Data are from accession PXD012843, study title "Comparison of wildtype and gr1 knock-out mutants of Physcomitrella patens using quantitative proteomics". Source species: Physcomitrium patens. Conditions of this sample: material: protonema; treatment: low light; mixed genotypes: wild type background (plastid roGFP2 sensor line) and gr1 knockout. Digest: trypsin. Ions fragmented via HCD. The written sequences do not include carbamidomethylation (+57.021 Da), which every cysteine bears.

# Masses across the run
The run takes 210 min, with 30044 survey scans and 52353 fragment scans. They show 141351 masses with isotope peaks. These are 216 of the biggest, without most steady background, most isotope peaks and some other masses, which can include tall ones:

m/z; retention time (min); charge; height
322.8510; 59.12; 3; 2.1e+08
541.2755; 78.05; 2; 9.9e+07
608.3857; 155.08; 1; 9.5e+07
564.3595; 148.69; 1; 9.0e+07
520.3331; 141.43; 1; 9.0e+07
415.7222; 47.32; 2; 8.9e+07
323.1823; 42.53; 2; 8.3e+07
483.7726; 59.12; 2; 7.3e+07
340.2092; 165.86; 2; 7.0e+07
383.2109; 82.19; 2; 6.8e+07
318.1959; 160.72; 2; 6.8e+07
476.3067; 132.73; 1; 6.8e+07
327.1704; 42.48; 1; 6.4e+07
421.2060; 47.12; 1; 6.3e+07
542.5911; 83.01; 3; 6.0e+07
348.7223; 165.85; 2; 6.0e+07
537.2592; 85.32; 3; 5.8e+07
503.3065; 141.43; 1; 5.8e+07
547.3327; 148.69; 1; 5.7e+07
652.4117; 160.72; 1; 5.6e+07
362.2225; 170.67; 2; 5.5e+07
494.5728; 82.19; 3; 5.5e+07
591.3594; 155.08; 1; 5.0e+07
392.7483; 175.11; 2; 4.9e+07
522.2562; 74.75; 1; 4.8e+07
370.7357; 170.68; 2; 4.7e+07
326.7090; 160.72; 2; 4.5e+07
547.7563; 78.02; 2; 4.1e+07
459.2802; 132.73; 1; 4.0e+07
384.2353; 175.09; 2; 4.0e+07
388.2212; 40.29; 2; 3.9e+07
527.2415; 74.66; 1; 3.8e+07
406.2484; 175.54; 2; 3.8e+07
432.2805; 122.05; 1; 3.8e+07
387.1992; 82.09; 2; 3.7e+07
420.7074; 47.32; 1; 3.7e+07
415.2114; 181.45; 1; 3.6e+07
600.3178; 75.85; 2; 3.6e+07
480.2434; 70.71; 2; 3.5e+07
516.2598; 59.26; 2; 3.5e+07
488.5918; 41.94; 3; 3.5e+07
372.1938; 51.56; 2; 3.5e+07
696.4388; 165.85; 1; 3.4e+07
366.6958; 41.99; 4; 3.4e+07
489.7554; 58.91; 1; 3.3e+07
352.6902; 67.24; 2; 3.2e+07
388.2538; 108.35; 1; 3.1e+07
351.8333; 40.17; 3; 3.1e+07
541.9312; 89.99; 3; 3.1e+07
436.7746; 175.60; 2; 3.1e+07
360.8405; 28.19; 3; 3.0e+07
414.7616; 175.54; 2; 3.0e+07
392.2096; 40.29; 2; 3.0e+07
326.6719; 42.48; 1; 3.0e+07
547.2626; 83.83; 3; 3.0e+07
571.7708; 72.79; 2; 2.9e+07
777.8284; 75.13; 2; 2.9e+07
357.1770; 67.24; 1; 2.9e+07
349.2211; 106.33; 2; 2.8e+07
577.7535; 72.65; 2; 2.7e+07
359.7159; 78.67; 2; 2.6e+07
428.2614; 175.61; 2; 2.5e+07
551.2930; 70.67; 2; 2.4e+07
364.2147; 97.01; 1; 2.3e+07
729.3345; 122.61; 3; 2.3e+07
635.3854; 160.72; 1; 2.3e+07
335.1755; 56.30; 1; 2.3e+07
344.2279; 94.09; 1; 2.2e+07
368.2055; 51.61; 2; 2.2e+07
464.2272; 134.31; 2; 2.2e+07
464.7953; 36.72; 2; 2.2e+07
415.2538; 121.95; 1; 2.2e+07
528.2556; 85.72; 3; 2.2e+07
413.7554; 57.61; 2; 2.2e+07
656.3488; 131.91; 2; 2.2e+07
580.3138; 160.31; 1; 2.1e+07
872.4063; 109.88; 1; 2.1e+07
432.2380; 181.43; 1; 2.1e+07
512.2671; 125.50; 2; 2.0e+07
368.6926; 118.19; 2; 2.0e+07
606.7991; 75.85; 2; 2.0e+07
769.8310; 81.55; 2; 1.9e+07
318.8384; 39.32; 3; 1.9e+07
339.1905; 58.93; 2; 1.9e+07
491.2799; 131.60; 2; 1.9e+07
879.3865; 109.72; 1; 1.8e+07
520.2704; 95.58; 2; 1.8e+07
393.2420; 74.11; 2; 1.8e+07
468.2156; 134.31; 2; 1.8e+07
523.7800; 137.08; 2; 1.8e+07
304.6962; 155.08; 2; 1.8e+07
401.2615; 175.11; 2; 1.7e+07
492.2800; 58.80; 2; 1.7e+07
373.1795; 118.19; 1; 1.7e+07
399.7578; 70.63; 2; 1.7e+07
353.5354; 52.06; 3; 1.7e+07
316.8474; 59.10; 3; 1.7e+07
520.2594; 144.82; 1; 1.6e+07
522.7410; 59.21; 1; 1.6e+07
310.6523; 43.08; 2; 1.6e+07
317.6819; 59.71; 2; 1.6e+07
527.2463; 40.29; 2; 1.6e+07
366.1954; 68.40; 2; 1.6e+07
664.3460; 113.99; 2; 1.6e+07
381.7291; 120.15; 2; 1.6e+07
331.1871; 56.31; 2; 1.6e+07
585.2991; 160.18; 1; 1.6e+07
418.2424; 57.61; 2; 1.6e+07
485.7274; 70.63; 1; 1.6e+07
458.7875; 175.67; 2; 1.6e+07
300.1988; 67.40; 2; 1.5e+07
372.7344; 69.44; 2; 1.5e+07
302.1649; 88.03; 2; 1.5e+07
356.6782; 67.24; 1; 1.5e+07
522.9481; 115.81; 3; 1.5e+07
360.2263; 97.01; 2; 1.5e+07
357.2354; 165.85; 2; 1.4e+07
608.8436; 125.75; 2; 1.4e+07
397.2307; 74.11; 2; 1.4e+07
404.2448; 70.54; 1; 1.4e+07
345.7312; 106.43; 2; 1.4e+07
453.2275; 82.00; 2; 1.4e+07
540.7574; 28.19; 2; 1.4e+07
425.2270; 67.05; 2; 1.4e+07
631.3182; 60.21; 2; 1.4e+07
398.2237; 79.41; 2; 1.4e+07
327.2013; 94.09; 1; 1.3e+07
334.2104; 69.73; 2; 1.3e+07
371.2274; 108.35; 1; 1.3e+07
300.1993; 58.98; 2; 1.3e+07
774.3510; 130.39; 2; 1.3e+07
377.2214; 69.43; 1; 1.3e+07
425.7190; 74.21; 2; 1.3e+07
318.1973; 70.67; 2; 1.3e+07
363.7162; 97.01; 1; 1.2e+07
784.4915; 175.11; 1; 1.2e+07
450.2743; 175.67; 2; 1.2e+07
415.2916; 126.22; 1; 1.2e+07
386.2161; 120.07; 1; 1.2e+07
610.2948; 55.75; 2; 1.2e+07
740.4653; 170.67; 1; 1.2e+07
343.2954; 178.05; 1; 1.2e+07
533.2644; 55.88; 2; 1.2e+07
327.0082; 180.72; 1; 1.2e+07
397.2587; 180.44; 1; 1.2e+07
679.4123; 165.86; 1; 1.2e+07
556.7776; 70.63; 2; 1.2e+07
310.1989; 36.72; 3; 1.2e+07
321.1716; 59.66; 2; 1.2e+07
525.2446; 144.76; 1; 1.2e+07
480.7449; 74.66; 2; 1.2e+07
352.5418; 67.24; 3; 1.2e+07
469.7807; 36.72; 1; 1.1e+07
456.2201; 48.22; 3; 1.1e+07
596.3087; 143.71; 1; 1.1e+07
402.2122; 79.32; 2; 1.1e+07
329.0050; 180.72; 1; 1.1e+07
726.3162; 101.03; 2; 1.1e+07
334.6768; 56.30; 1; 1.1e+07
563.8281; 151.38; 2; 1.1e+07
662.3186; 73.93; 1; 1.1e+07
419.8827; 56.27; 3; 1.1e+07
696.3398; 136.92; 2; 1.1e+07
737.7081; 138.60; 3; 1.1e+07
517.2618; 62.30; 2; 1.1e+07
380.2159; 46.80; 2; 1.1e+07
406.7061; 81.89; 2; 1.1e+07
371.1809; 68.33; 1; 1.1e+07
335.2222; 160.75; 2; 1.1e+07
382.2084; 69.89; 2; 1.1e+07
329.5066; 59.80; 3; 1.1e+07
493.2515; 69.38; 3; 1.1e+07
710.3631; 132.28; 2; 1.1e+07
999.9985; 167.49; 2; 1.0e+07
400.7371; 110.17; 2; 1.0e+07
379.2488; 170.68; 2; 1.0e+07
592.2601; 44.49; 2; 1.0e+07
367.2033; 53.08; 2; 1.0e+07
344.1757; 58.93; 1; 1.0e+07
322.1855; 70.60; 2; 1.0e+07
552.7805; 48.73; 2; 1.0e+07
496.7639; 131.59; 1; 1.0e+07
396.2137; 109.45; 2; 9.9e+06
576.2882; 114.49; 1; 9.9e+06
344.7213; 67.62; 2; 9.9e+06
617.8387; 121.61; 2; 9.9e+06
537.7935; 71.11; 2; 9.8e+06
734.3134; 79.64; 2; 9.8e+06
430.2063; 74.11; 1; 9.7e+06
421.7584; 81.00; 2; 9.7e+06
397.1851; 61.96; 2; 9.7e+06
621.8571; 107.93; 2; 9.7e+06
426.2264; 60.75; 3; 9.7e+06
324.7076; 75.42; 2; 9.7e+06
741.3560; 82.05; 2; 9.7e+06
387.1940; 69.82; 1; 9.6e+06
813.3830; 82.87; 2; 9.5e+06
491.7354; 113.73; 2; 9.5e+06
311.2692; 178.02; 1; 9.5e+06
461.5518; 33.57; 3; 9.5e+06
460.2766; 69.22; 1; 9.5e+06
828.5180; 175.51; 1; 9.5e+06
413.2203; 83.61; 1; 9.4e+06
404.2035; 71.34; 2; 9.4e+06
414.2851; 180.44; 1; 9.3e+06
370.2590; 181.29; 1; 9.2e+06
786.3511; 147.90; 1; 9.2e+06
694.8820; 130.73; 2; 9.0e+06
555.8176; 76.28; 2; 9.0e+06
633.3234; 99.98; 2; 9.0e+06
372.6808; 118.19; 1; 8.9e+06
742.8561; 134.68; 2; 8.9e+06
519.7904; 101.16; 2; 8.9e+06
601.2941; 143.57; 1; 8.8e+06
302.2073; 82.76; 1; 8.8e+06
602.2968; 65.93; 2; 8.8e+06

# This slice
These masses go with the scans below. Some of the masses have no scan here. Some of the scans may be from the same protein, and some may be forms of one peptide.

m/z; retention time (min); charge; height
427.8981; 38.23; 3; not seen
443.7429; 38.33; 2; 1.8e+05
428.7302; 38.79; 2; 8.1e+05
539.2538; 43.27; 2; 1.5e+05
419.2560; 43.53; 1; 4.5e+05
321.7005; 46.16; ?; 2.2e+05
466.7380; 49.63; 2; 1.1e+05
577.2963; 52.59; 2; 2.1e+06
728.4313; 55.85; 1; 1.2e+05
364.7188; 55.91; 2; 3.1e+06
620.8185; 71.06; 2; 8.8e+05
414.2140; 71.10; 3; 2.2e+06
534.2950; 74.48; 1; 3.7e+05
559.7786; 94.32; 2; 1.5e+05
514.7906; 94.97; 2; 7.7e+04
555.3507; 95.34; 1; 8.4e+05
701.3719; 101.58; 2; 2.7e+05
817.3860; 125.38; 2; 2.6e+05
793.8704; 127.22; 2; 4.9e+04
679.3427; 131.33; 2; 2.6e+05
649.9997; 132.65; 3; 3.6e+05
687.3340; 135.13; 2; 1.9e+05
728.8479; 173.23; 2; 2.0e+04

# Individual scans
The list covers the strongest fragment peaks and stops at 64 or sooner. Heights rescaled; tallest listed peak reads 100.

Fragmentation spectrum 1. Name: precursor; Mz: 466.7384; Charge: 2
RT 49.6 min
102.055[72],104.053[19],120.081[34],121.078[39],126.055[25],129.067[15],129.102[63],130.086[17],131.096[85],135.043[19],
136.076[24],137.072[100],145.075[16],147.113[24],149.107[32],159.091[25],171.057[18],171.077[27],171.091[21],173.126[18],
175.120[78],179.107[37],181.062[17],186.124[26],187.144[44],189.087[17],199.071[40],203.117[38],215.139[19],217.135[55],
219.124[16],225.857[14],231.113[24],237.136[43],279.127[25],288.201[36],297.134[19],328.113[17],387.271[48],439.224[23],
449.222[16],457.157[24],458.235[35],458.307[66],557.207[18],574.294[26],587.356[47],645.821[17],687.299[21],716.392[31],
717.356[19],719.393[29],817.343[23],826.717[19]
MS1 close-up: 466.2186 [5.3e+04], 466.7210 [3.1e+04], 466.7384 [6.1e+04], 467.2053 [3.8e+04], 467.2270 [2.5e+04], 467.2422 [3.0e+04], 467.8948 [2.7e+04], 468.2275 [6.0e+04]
Putative peptide: ESEEAVIR
Match probability: 99%
Protein: glutamate--tRNA ligase (LOC112278405, A0A2K1L7N5)
Peak identities: {"a1": 102.055, "y1": 175.120, "a2": 189.087, "b2-H2O": 199.071, "y2": 288.201, "b3-H2O": 328.113, "y3": 387.271, "b4-H2O": 457.157, "y4": 458.307, "y5": 587.356, "y6": 716.392}

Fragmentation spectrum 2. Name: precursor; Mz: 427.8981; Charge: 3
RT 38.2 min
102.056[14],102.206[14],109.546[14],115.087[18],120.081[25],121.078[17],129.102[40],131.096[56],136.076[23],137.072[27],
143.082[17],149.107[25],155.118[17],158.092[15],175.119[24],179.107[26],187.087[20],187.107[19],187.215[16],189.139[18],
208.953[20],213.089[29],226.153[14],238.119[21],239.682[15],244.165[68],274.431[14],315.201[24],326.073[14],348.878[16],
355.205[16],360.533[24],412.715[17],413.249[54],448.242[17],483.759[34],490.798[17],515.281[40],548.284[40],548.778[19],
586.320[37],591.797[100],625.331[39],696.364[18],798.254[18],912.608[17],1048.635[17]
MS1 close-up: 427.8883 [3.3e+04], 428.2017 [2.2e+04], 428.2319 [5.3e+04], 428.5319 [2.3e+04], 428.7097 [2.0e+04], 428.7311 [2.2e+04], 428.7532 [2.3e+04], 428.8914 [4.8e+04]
Putative peptide: KAAAAPDAAAEAPK
Match probability: 90%
Protein: a variant or close relative of Photosystem I reaction center subunit II, chloroplastic (LOC112293225, A9REG3)
Peak identities: {"imm. E": 102.056, "y1-H2O": 129.102, "y2-H2O": 226.153, "y2": 244.165, "y3": 315.201, "b5": 413.249, "y5": 515.281, "y6": 586.320, "b7": 625.331, "b8": 696.364}

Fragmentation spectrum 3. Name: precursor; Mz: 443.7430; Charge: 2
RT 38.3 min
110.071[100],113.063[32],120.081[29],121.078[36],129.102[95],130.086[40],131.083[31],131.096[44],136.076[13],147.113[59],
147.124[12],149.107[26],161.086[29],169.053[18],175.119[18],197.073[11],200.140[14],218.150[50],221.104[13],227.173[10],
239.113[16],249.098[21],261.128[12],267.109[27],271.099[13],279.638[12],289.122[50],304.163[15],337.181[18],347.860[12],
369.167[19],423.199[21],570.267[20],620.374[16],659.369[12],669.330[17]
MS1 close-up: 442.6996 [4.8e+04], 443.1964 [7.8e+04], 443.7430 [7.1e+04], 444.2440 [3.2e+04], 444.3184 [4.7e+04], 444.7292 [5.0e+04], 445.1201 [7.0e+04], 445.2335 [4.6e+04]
Putative peptide: HEGVFVAK
Match probability: 99%
Protein: rRNA 2'-O-methyltransferase fibrillarin (LOC112282975, A9TM73)
Peak identities: {"imm. H": 110.071, "imm. F": 120.081, "y1-H2O": 129.102, "y1-NH3": 130.086, "y1": 147.113, "y2-H2O": 200.140, "y2": 218.150, "a2": 239.113, "b2-H2O": 249.098, "b2": 267.109, "int GVF": 304.163, "b4": 423.199, "b5": 570.267, "y6": 620.374, "b6": 669.330}

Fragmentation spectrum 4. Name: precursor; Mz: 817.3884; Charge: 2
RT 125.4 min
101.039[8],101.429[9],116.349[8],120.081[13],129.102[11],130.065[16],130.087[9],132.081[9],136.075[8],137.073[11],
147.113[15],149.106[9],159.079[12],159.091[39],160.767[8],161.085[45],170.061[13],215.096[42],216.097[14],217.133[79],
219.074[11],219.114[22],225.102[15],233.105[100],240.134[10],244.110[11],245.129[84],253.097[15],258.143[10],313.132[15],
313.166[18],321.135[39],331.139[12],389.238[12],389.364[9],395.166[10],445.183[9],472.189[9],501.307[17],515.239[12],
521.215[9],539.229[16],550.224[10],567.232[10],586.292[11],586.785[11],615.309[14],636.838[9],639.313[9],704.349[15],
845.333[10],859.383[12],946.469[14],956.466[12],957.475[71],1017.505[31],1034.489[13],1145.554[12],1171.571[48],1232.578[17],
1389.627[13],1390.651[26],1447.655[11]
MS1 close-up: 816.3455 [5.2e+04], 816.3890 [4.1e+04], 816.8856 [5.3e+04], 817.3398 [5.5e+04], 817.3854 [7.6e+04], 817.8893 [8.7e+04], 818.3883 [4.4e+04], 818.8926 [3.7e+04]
Putative peptide: WGSASQAEIDAELEK
Match probability: 99%
Protein: glutamate--tRNA ligase (LOC112278405, A0A2K1L7N5)
Peak identities: {"y1-H2O": 129.102, "y1-NH3": 130.087, "y1": 147.113, "imm. W": 159.091, "b2": 244.110, "y2-H2O": 258.143, "b3-H2O": 313.132, "b3": 331.139, "y3": 389.238, "y6": 704.349, "y8": 946.469, "y9": 1017.505, "y10": 1145.554, "y11": 1232.578, "y13": 1390.651}

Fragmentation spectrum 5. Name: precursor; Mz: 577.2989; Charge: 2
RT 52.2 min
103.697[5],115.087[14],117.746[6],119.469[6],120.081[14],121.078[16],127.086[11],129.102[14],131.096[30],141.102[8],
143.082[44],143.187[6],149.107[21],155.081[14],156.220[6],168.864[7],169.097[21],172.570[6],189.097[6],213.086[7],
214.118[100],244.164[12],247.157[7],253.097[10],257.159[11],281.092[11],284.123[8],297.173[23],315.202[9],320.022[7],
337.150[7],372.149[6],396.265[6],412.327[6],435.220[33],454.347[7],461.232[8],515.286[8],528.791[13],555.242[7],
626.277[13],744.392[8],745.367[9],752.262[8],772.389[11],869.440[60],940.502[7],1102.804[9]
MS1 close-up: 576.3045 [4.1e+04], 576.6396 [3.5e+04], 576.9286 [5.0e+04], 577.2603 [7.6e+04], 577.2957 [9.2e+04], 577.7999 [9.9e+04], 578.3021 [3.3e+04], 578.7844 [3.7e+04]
Against scan 2, this peptide measures about 128.09 Da lighter. Shared peaks include scan 2's y2, y3 and y5.
Putative peptide: AAAAPDAAAEAPK
Match probability: 99%
Protein: a variant or close relative of Photosystem I reaction center subunit II, chloroplastic (LOC112293225, A9REG3)
Peak identities: {"a2": 115.087, "y1-H2O": 129.102, "int AP-CO": 141.102, "b2": 143.082, "int AP": 169.097, "int PD": 213.086, "b3": 214.118, "y2": 244.164, "int APD": 284.123, "y3": 315.202, "y9++": 435.220, "y5": 515.286, "int PDAAAE": 555.242, "y8": 772.389, "y9": 869.440}

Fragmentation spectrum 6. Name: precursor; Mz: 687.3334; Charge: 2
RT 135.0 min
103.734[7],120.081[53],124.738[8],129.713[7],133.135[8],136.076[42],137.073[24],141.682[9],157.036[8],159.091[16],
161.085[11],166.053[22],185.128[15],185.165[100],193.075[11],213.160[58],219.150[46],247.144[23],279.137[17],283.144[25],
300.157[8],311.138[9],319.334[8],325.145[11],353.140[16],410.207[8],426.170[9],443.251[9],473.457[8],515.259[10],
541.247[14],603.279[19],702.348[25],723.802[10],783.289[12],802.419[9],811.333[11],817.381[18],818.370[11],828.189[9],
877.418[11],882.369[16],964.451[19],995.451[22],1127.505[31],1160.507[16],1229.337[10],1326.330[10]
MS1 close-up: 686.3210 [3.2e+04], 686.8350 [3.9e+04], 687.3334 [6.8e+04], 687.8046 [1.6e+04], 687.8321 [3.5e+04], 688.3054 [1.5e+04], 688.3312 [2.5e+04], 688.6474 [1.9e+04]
Putative peptide: VFYFDVGENQR
Match probability: 90%
Protein: Transcription factor Pur-alpha 1 (PHYPA_021646, A0A2K1J2P9)
Peak identities: {"imm. F": 120.081, "imm. Y": 136.076, "a2": 219.150, "b2": 247.144, "b3": 410.207, "y5": 603.279, "y6": 702.348, "y7": 817.381, "y8": 964.451, "y9": 1127.505}

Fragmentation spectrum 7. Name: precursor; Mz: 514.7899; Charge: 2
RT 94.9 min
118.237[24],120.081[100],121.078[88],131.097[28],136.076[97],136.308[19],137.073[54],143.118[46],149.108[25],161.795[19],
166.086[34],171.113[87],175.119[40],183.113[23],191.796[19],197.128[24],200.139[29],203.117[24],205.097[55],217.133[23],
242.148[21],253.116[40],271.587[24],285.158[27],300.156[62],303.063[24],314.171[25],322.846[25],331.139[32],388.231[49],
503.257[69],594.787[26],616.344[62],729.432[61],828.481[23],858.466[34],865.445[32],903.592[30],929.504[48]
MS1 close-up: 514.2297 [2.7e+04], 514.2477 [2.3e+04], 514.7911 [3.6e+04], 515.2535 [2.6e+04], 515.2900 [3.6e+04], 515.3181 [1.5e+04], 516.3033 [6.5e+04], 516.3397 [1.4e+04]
Putative peptide: VAELIDAAAR
Match probability: 99%
Protein: PsbP C-terminal domain-containing protein (LOC112278852, A0A2K1L2L6)
Peak identities: {"a2": 143.118, "b2": 171.113, "y1": 175.119, "b3": 300.156, "int AEL": 314.171, "y4": 388.231, "y5": 503.257, "y6": 616.344, "y7": 729.432, "y8": 858.466, "y9": 929.504}

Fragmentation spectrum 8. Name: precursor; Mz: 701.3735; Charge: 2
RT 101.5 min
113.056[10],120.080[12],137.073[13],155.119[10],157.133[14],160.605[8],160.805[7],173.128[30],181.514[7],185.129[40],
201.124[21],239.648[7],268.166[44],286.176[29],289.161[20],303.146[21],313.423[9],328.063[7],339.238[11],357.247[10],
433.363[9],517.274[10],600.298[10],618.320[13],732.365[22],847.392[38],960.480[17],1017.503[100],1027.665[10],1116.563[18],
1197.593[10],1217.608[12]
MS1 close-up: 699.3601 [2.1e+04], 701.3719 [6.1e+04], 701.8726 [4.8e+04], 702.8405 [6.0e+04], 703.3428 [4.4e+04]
Putative peptide: LATVGLDNTVENR
Match probability: 99%
Protein: Fructose-bisphosphate aldolase (LOC112277134, A0A2K1IEB9)
Peak identities: {"a2": 157.133, "int TV-CO": 173.128, "b2": 185.129, "int TV": 201.124, "b3-H2O": 268.166, "b3": 286.176, "y2": 289.161, "y4": 517.274, "y5": 618.320, "y6": 732.365, "y7": 847.392, "y8": 960.480, "y9": 1017.503, "y10": 1116.563, "y11": 1217.608}

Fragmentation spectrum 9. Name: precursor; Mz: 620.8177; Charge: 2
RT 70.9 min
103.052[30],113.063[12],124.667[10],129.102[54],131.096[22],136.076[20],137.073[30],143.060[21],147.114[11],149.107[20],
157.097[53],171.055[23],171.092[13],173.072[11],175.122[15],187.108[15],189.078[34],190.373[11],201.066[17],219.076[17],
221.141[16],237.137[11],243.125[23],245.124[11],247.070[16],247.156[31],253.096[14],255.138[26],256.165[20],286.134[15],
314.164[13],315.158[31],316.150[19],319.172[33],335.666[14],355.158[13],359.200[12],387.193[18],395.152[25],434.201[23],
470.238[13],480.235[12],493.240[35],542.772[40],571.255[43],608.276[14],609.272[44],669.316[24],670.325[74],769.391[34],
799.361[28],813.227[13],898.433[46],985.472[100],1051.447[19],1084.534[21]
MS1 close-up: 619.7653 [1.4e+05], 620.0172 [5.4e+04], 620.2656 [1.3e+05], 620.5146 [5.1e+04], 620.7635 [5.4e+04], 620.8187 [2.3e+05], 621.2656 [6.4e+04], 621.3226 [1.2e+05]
Putative peptide: GVVSEVVHDSGR
Match probability: 99%
Protein: Ribosomal protein L2 C-terminal domain-containing protein (LOC112281687, A0A7I4AR25)
Peak identities: {"a2": 129.102, "b2": 157.097, "y1": 175.122, "int VS": 187.108, "b3": 256.165, "int VSE": 316.150, "y3": 319.172, "y6++": 335.666, "y4": 434.201, "y9++": 493.240, "y10++": 542.772, "y5": 571.255, "y6": 670.325, "y7": 769.391, "y8": 898.433, "y9": 985.472, "y10": 1084.534}

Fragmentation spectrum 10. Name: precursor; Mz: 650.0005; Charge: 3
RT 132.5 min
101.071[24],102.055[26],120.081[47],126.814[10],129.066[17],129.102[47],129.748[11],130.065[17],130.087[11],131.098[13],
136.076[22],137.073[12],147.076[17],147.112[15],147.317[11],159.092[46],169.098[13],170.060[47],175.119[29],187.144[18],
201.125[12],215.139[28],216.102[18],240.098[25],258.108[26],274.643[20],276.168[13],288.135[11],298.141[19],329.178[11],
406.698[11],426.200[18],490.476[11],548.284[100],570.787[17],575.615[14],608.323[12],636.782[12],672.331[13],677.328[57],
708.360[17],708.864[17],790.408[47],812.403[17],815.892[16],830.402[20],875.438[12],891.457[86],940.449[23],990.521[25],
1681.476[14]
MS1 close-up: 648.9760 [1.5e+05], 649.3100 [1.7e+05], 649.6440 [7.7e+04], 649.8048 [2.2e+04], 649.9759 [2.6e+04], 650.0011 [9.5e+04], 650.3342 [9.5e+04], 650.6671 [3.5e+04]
Putative peptide: EQFKPAEQVTLEPFER
Match probability: 99%
Protein: rRNA 2'-O-methyltransferase fibrillarin (LOC112282975, A9TM73)
Peak identities: {"imm. Q": 101.071, "a1": 102.055, "imm. F": 120.081, "int PA": 169.098, "y1": 175.119, "int TL-CO": 187.144, "int VT": 201.125, "int TL": 215.139, "b2-H2O": 240.098, "b2": 258.108, "y4++": 274.643, "int FK": 276.168, "int PAE": 298.141, "b7-H2O++": 406.698, "int PAEQ": 426.200, "y4": 548.284, "b10-H2O++": 570.787, "y5": 677.328, "y12++": 708.360, "y12++ isotope": 708.864, "y6": 790.408, "b7": 830.402, "y7": 891.457, "b8-H2O": 940.449, "y8": 990.521}

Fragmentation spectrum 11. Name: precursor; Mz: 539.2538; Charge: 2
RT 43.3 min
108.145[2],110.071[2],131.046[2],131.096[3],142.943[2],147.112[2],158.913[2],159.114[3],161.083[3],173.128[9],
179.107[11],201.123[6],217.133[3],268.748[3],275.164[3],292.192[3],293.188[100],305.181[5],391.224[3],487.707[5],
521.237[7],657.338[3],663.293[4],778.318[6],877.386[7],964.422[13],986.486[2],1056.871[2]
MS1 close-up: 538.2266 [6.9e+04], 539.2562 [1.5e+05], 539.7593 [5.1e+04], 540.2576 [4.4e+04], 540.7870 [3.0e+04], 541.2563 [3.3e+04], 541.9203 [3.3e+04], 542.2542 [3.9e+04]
Putative peptide: ISVDNEDGTK
Match probability: 90%
Protein: rRNA 2'-O-methyltransferase fibrillarin (LOC112282975, A9TM73)
Peak identities: {"y1": 147.112, "a2": 173.128, "b2": 201.123, "y3": 305.181, "y6": 663.293, "y7": 778.318, "y8": 877.386, "y9": 964.422}

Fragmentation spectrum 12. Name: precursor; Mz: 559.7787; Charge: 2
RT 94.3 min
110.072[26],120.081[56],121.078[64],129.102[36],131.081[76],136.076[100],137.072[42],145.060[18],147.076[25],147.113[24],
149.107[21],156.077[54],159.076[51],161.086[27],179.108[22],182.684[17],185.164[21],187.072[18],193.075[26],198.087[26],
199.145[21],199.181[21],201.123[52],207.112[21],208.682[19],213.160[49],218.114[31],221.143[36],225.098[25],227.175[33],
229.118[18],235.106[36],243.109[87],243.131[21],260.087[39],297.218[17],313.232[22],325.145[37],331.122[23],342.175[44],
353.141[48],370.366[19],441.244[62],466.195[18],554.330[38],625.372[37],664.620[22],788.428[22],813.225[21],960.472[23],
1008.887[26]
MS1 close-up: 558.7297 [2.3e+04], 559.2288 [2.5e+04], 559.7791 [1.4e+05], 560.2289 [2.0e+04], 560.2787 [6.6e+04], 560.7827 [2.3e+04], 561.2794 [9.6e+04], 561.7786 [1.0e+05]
Putative peptide: ASGDYAIVVSH
Match probability: 99%
Protein: Ribosomal protein L2 C-terminal domain-containing protein (LOC112281687, A0A7I4AR25)
Peak identities: {"imm. H": 110.072, "a2": 131.081, "imm. Y": 136.076, "y1": 156.077, "b2": 159.076, "b3-H2O": 198.087, "y2-H2O": 225.098, "y2": 243.109, "int SGD": 260.087, "b4": 331.122, "y3": 342.175, "y4": 441.244, "y5": 554.330, "y6": 625.372, "y7": 788.428, "y9": 960.472}

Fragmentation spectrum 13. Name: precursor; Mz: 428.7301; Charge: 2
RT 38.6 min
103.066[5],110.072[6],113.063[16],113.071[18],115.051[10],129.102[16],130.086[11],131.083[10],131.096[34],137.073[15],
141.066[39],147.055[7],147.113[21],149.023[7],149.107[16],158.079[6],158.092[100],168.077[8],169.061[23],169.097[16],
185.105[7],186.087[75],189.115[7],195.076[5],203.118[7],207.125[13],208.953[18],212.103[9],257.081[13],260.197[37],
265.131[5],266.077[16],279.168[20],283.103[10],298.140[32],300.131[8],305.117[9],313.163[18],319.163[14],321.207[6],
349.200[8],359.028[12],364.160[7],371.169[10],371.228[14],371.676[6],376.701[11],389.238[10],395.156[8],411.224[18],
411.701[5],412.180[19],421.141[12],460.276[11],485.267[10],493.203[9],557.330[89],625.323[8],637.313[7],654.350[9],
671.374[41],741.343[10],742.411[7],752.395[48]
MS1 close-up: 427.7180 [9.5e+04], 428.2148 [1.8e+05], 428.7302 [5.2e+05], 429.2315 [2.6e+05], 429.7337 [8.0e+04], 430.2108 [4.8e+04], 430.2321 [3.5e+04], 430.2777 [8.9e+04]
Putative peptide: NANPAELK
Match probability: 99%
Protein: Photosystem I reaction center subunit II, chloroplastic (LOC112293225, A9REG3)
Peak identities: {"y1-H2O": 129.102, "y1-NH3": 130.086, "y1": 147.113, "a2": 158.092, "b2-H2O": 168.077, "b2-NH3": 169.061, "int PA": 169.097, "b2": 186.087, "int NP": 212.103, "y2": 260.197, "y5++": 279.168, "b3-NH3": 283.103, "int PAE": 298.140, "b3": 300.131, "y3-H2O": 371.228, "y3": 389.238, "int PAEL": 411.224, "int NPAE": 412.180, "y4": 460.276, "y5": 557.330, "y6-NH3": 654.350, "y6": 671.374, "y7": 742.411}

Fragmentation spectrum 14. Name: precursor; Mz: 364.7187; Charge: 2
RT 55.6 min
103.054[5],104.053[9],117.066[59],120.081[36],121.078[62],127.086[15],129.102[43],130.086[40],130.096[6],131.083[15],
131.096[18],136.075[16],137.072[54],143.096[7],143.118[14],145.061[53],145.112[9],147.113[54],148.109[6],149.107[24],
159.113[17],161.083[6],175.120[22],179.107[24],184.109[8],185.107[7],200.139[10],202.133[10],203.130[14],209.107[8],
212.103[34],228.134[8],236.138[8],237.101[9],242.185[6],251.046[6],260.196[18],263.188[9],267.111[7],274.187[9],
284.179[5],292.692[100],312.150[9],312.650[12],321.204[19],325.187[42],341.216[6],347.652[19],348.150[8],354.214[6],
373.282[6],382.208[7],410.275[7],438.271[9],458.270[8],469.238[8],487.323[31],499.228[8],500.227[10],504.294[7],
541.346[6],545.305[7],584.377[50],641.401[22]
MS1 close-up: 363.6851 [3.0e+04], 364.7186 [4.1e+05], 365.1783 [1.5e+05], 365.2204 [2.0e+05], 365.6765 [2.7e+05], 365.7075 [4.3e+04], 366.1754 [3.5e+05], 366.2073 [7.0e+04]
Putative peptide: SGPNLLK
Match probability: 99%
Protein: Photosystem I reaction center subunit II, chloroplastic (LOC112293225, A9REG3)
Peak identities: {"a2": 117.066, "y1-H2O": 129.102, "y1-NH3": 130.086, "b2": 145.061, "y1": 147.113, "y2-H2O": 242.185, "y2": 260.196, "y5-NH3++": 284.179, "y5++": 292.692, "y6++": 321.204, "int PNL": 325.187, "int NLL": 341.216, "y3": 373.282, "int GPNL": 382.208, "int PNLL": 438.271, "b5": 469.238, "y4": 487.323, "y5": 584.377, "y6": 641.401}

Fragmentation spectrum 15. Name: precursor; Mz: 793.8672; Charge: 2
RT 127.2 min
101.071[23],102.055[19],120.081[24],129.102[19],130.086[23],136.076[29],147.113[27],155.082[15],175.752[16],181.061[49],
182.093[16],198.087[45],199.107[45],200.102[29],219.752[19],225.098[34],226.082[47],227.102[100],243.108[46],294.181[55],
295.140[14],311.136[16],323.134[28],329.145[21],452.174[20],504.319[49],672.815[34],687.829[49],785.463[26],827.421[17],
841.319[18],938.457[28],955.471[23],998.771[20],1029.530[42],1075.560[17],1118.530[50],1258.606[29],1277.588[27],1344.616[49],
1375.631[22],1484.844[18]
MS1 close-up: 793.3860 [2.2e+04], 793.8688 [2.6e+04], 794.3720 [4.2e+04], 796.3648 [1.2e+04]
Putative peptide: QNPEYQCYPIFK
Match probability: 99%
Protein: magnesium-protoporphyrin IX monomethyl ester (oxidative) cyclase (LOC112288601, A0A2K1JTW3)
Peak identities: {"a1": 101.071, "imm. E": 102.055, "imm. F": 120.081, "y1-H2O": 129.102, "y1-NH3": 130.086, "imm. Y": 136.076, "y1": 147.113, "int PE-CO": 199.107, "b2-H2O": 225.098, "b2-NH3": 226.082, "int PE": 227.102, "b2": 243.108, "y2": 294.181, "b3-NH3": 323.134, "b4-NH3": 452.174, "y4": 504.319, "y10++": 672.815, "y6": 827.421, "int PEYQCY": 841.319, "y7-NH3": 938.457, "y7": 955.471, "y8": 1118.530, "y10": 1344.616}

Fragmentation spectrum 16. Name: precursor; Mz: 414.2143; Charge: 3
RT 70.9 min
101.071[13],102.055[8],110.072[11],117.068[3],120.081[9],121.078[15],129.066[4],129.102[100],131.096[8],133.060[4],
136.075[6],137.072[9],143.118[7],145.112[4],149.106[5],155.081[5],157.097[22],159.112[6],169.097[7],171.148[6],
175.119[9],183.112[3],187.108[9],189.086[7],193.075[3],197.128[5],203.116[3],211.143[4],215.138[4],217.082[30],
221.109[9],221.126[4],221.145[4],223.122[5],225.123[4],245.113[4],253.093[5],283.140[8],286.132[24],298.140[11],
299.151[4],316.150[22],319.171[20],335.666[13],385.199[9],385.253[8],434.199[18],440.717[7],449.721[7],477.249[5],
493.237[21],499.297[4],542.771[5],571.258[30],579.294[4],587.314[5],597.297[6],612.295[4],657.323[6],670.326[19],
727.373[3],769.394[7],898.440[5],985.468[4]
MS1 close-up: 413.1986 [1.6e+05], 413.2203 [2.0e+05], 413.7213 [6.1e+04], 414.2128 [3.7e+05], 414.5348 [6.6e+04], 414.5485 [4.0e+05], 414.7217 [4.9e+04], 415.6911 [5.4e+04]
Same neutral mass as scan 9, in a different charge state and at about the same time. The peaks in common include that scan's y5, y6, y6++, y7, y8, y9, y9++ and y10++.
Putative peptide: GVVSEVVHDSGR
Match probability: 99%
Protein: Ribosomal protein L2 C-terminal domain-containing protein (LOC112281687, A0A7I4AR25)
Peak identities: {"imm. E": 102.055, "imm. H": 110.072, "a2": 129.102, "b2": 157.097, "int VS-CO": 159.112, "int VS-H2O": 169.097, "y1": 175.119, "int VS": 187.108, "int SE-CO": 189.086, "int SE": 217.082, "int HD": 253.093, "y5++": 286.132, "int VSE-H2O": 298.140, "int VSE": 316.150, "y3": 319.171, "y6++": 335.666, "y7++": 385.199, "y4": 434.199, "y8-H2O++": 440.717, "y8++": 449.721, "y9++": 493.237, "y10++": 542.771, "y5": 571.258, "y6": 670.326, "y7": 769.394, "y8": 898.440, "y9": 985.468}

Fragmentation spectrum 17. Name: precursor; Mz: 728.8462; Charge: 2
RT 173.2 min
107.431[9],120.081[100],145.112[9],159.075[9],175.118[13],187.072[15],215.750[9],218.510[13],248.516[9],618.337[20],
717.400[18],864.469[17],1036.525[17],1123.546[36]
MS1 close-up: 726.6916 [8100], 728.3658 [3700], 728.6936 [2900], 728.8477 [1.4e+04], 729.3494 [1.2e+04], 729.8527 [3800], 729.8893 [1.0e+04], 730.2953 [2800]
Putative peptide: DAFSGDFVGSWIR
Match probability: 99%
Protein: carbonic anhydrase (LOC112273205, A0A2K1IVR3)
Peak identities: {"imm. F": 120.081, "a2": 159.075, "y1": 175.118, "b2": 187.072, "y5": 618.337, "y6": 717.400, "y7": 864.469, "y9": 1036.525, "y10": 1123.546}

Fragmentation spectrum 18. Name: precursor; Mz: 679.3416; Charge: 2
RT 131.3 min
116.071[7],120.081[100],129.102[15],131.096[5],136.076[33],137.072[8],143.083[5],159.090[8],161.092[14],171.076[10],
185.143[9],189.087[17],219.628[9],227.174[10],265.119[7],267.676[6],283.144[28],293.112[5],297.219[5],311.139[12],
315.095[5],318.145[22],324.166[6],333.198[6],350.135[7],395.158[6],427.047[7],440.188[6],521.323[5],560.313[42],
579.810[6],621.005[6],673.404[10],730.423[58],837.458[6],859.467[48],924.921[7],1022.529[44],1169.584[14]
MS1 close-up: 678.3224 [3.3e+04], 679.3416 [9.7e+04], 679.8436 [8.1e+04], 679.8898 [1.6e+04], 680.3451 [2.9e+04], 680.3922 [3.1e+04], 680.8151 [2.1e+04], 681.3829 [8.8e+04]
Putative peptide: TSFYEGIGLNTR
Match probability: 99%
Protein: magnesium-protoporphyrin IX monomethyl ester (oxidative) cyclase (LOC112288601, A0A2K1JTW3)
Peak identities: {"imm. F": 120.081, "imm. Y": 136.076, "a2": 161.092, "b2-H2O": 171.076, "b2": 189.087, "int YE-CO": 265.119, "int FY-CO": 283.144, "int YE": 293.112, "int FY": 311.139, "b3-H2O": 318.145, "int YEG": 350.135, "y5": 560.313, "y6": 673.404, "y7": 730.423, "y8": 859.467, "y9": 1022.529, "y10": 1169.584}

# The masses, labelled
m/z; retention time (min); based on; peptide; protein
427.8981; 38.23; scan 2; KAAAAPDAAAEAPK; a variant or close relative of Photosystem I reaction center subunit II, chloroplastic (A9REG3)
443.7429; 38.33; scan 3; HEGVFVAK; rRNA 2'-O-methyltransferase fibrillarin (A9TM73)
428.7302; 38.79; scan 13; NANPAELK; Photosystem I reaction center subunit II, chloroplastic (A9REG3)
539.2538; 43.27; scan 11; ISVDNEDGTK; rRNA 2'-O-methyltransferase fibrillarin (A9TM73)
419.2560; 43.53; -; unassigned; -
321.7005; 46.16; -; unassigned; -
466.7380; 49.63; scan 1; ESEEAVIR; glutamate--tRNA ligase (A0A2K1L7N5)
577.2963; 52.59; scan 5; AAAAPDAAAEAPK; a variant or close relative of Photosystem I reaction center subunit II, chloroplastic (A9REG3)
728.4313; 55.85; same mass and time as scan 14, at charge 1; SGPNLLK; Photosystem I reaction center subunit II, chloroplastic (A9REG3)
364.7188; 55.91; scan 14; SGPNLLK; Photosystem I reaction center subunit II, chloroplastic (A9REG3)
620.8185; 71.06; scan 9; GVVSEVVHDSGR; Ribosomal protein L2 C-terminal domain-containing protein (A0A7I4AR25)
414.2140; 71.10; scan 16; GVVSEVVHDSGR; Ribosomal protein L2 C-terminal domain-containing protein (A0A7I4AR25)
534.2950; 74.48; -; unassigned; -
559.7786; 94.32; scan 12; ASGDYAIVVSH; Ribosomal protein L2 C-terminal domain-containing protein (A0A7I4AR25)
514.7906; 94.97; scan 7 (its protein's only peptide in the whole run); VAELIDAAAR; PsbP C-terminal domain-containing protein (A0A2K1L2L6) (rests on one peptide)
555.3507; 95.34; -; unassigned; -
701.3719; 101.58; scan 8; LATVGLDNTVENR; Fructose-bisphosphate aldolase (A0A2K1IEB9)
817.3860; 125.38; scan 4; WGSASQAEIDAELEK; glutamate--tRNA ligase (A0A2K1L7N5)
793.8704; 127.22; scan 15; QNPEYQCYPIFK; magnesium-protoporphyrin IX monomethyl ester (oxidative) cyclase (A0A2K1JTW3)
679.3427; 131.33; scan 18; TSFYEGIGLNTR; magnesium-protoporphyrin IX monomethyl ester (oxidative) cyclase (A0A2K1JTW3)
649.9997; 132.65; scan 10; EQFKPAEQVTLEPFER; rRNA 2'-O-methyltransferase fibrillarin (A9TM73)
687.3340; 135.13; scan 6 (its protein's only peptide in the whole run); VFYFDVGENQR; Transcription factor Pur-alpha 1 (A0A2K1J2P9) (rests on one peptide)
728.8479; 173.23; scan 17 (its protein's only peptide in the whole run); DAFSGDFVGSWIR; carbonic anhydrase (A0A2K1IVR3) (rests on one peptide)

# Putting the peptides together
- Scans 1 and 4: 2 peptides of glutamate--tRNA ligase (LOC112278405, A0A2K1L7N5). These scans cover residues 164-171 and 245-259 of its 634 residues.
- Scans 2, 5, 13 and 14: 4 peptides of Photosystem I reaction center subunit II, chloroplastic (LOC112293225, A9REG3) or of its close relatives.
- Scans 3, 10 and 11: 3 peptides of rRNA 2'-O-methyltransferase fibrillarin (LOC112282975, A9TM73). These scans cover residues 86-93, 116-125 and 283-298 of its 319 residues.
- Scans 9, 12 and 16: 2 peptides of Ribosomal protein L2 C-terminal domain-containing protein (LOC112281687, A0A7I4AR25). These scans cover residues 43-54 and 129-139 of its 268 residues.
- Scans 15 and 18: 2 peptides of magnesium-protoporphyrin IX monomethyl ester (oxidative) cyclase (LOC112288601, A0A2K1JTW3). These scans cover residues 250-261 and 316-327 of its 423 residues.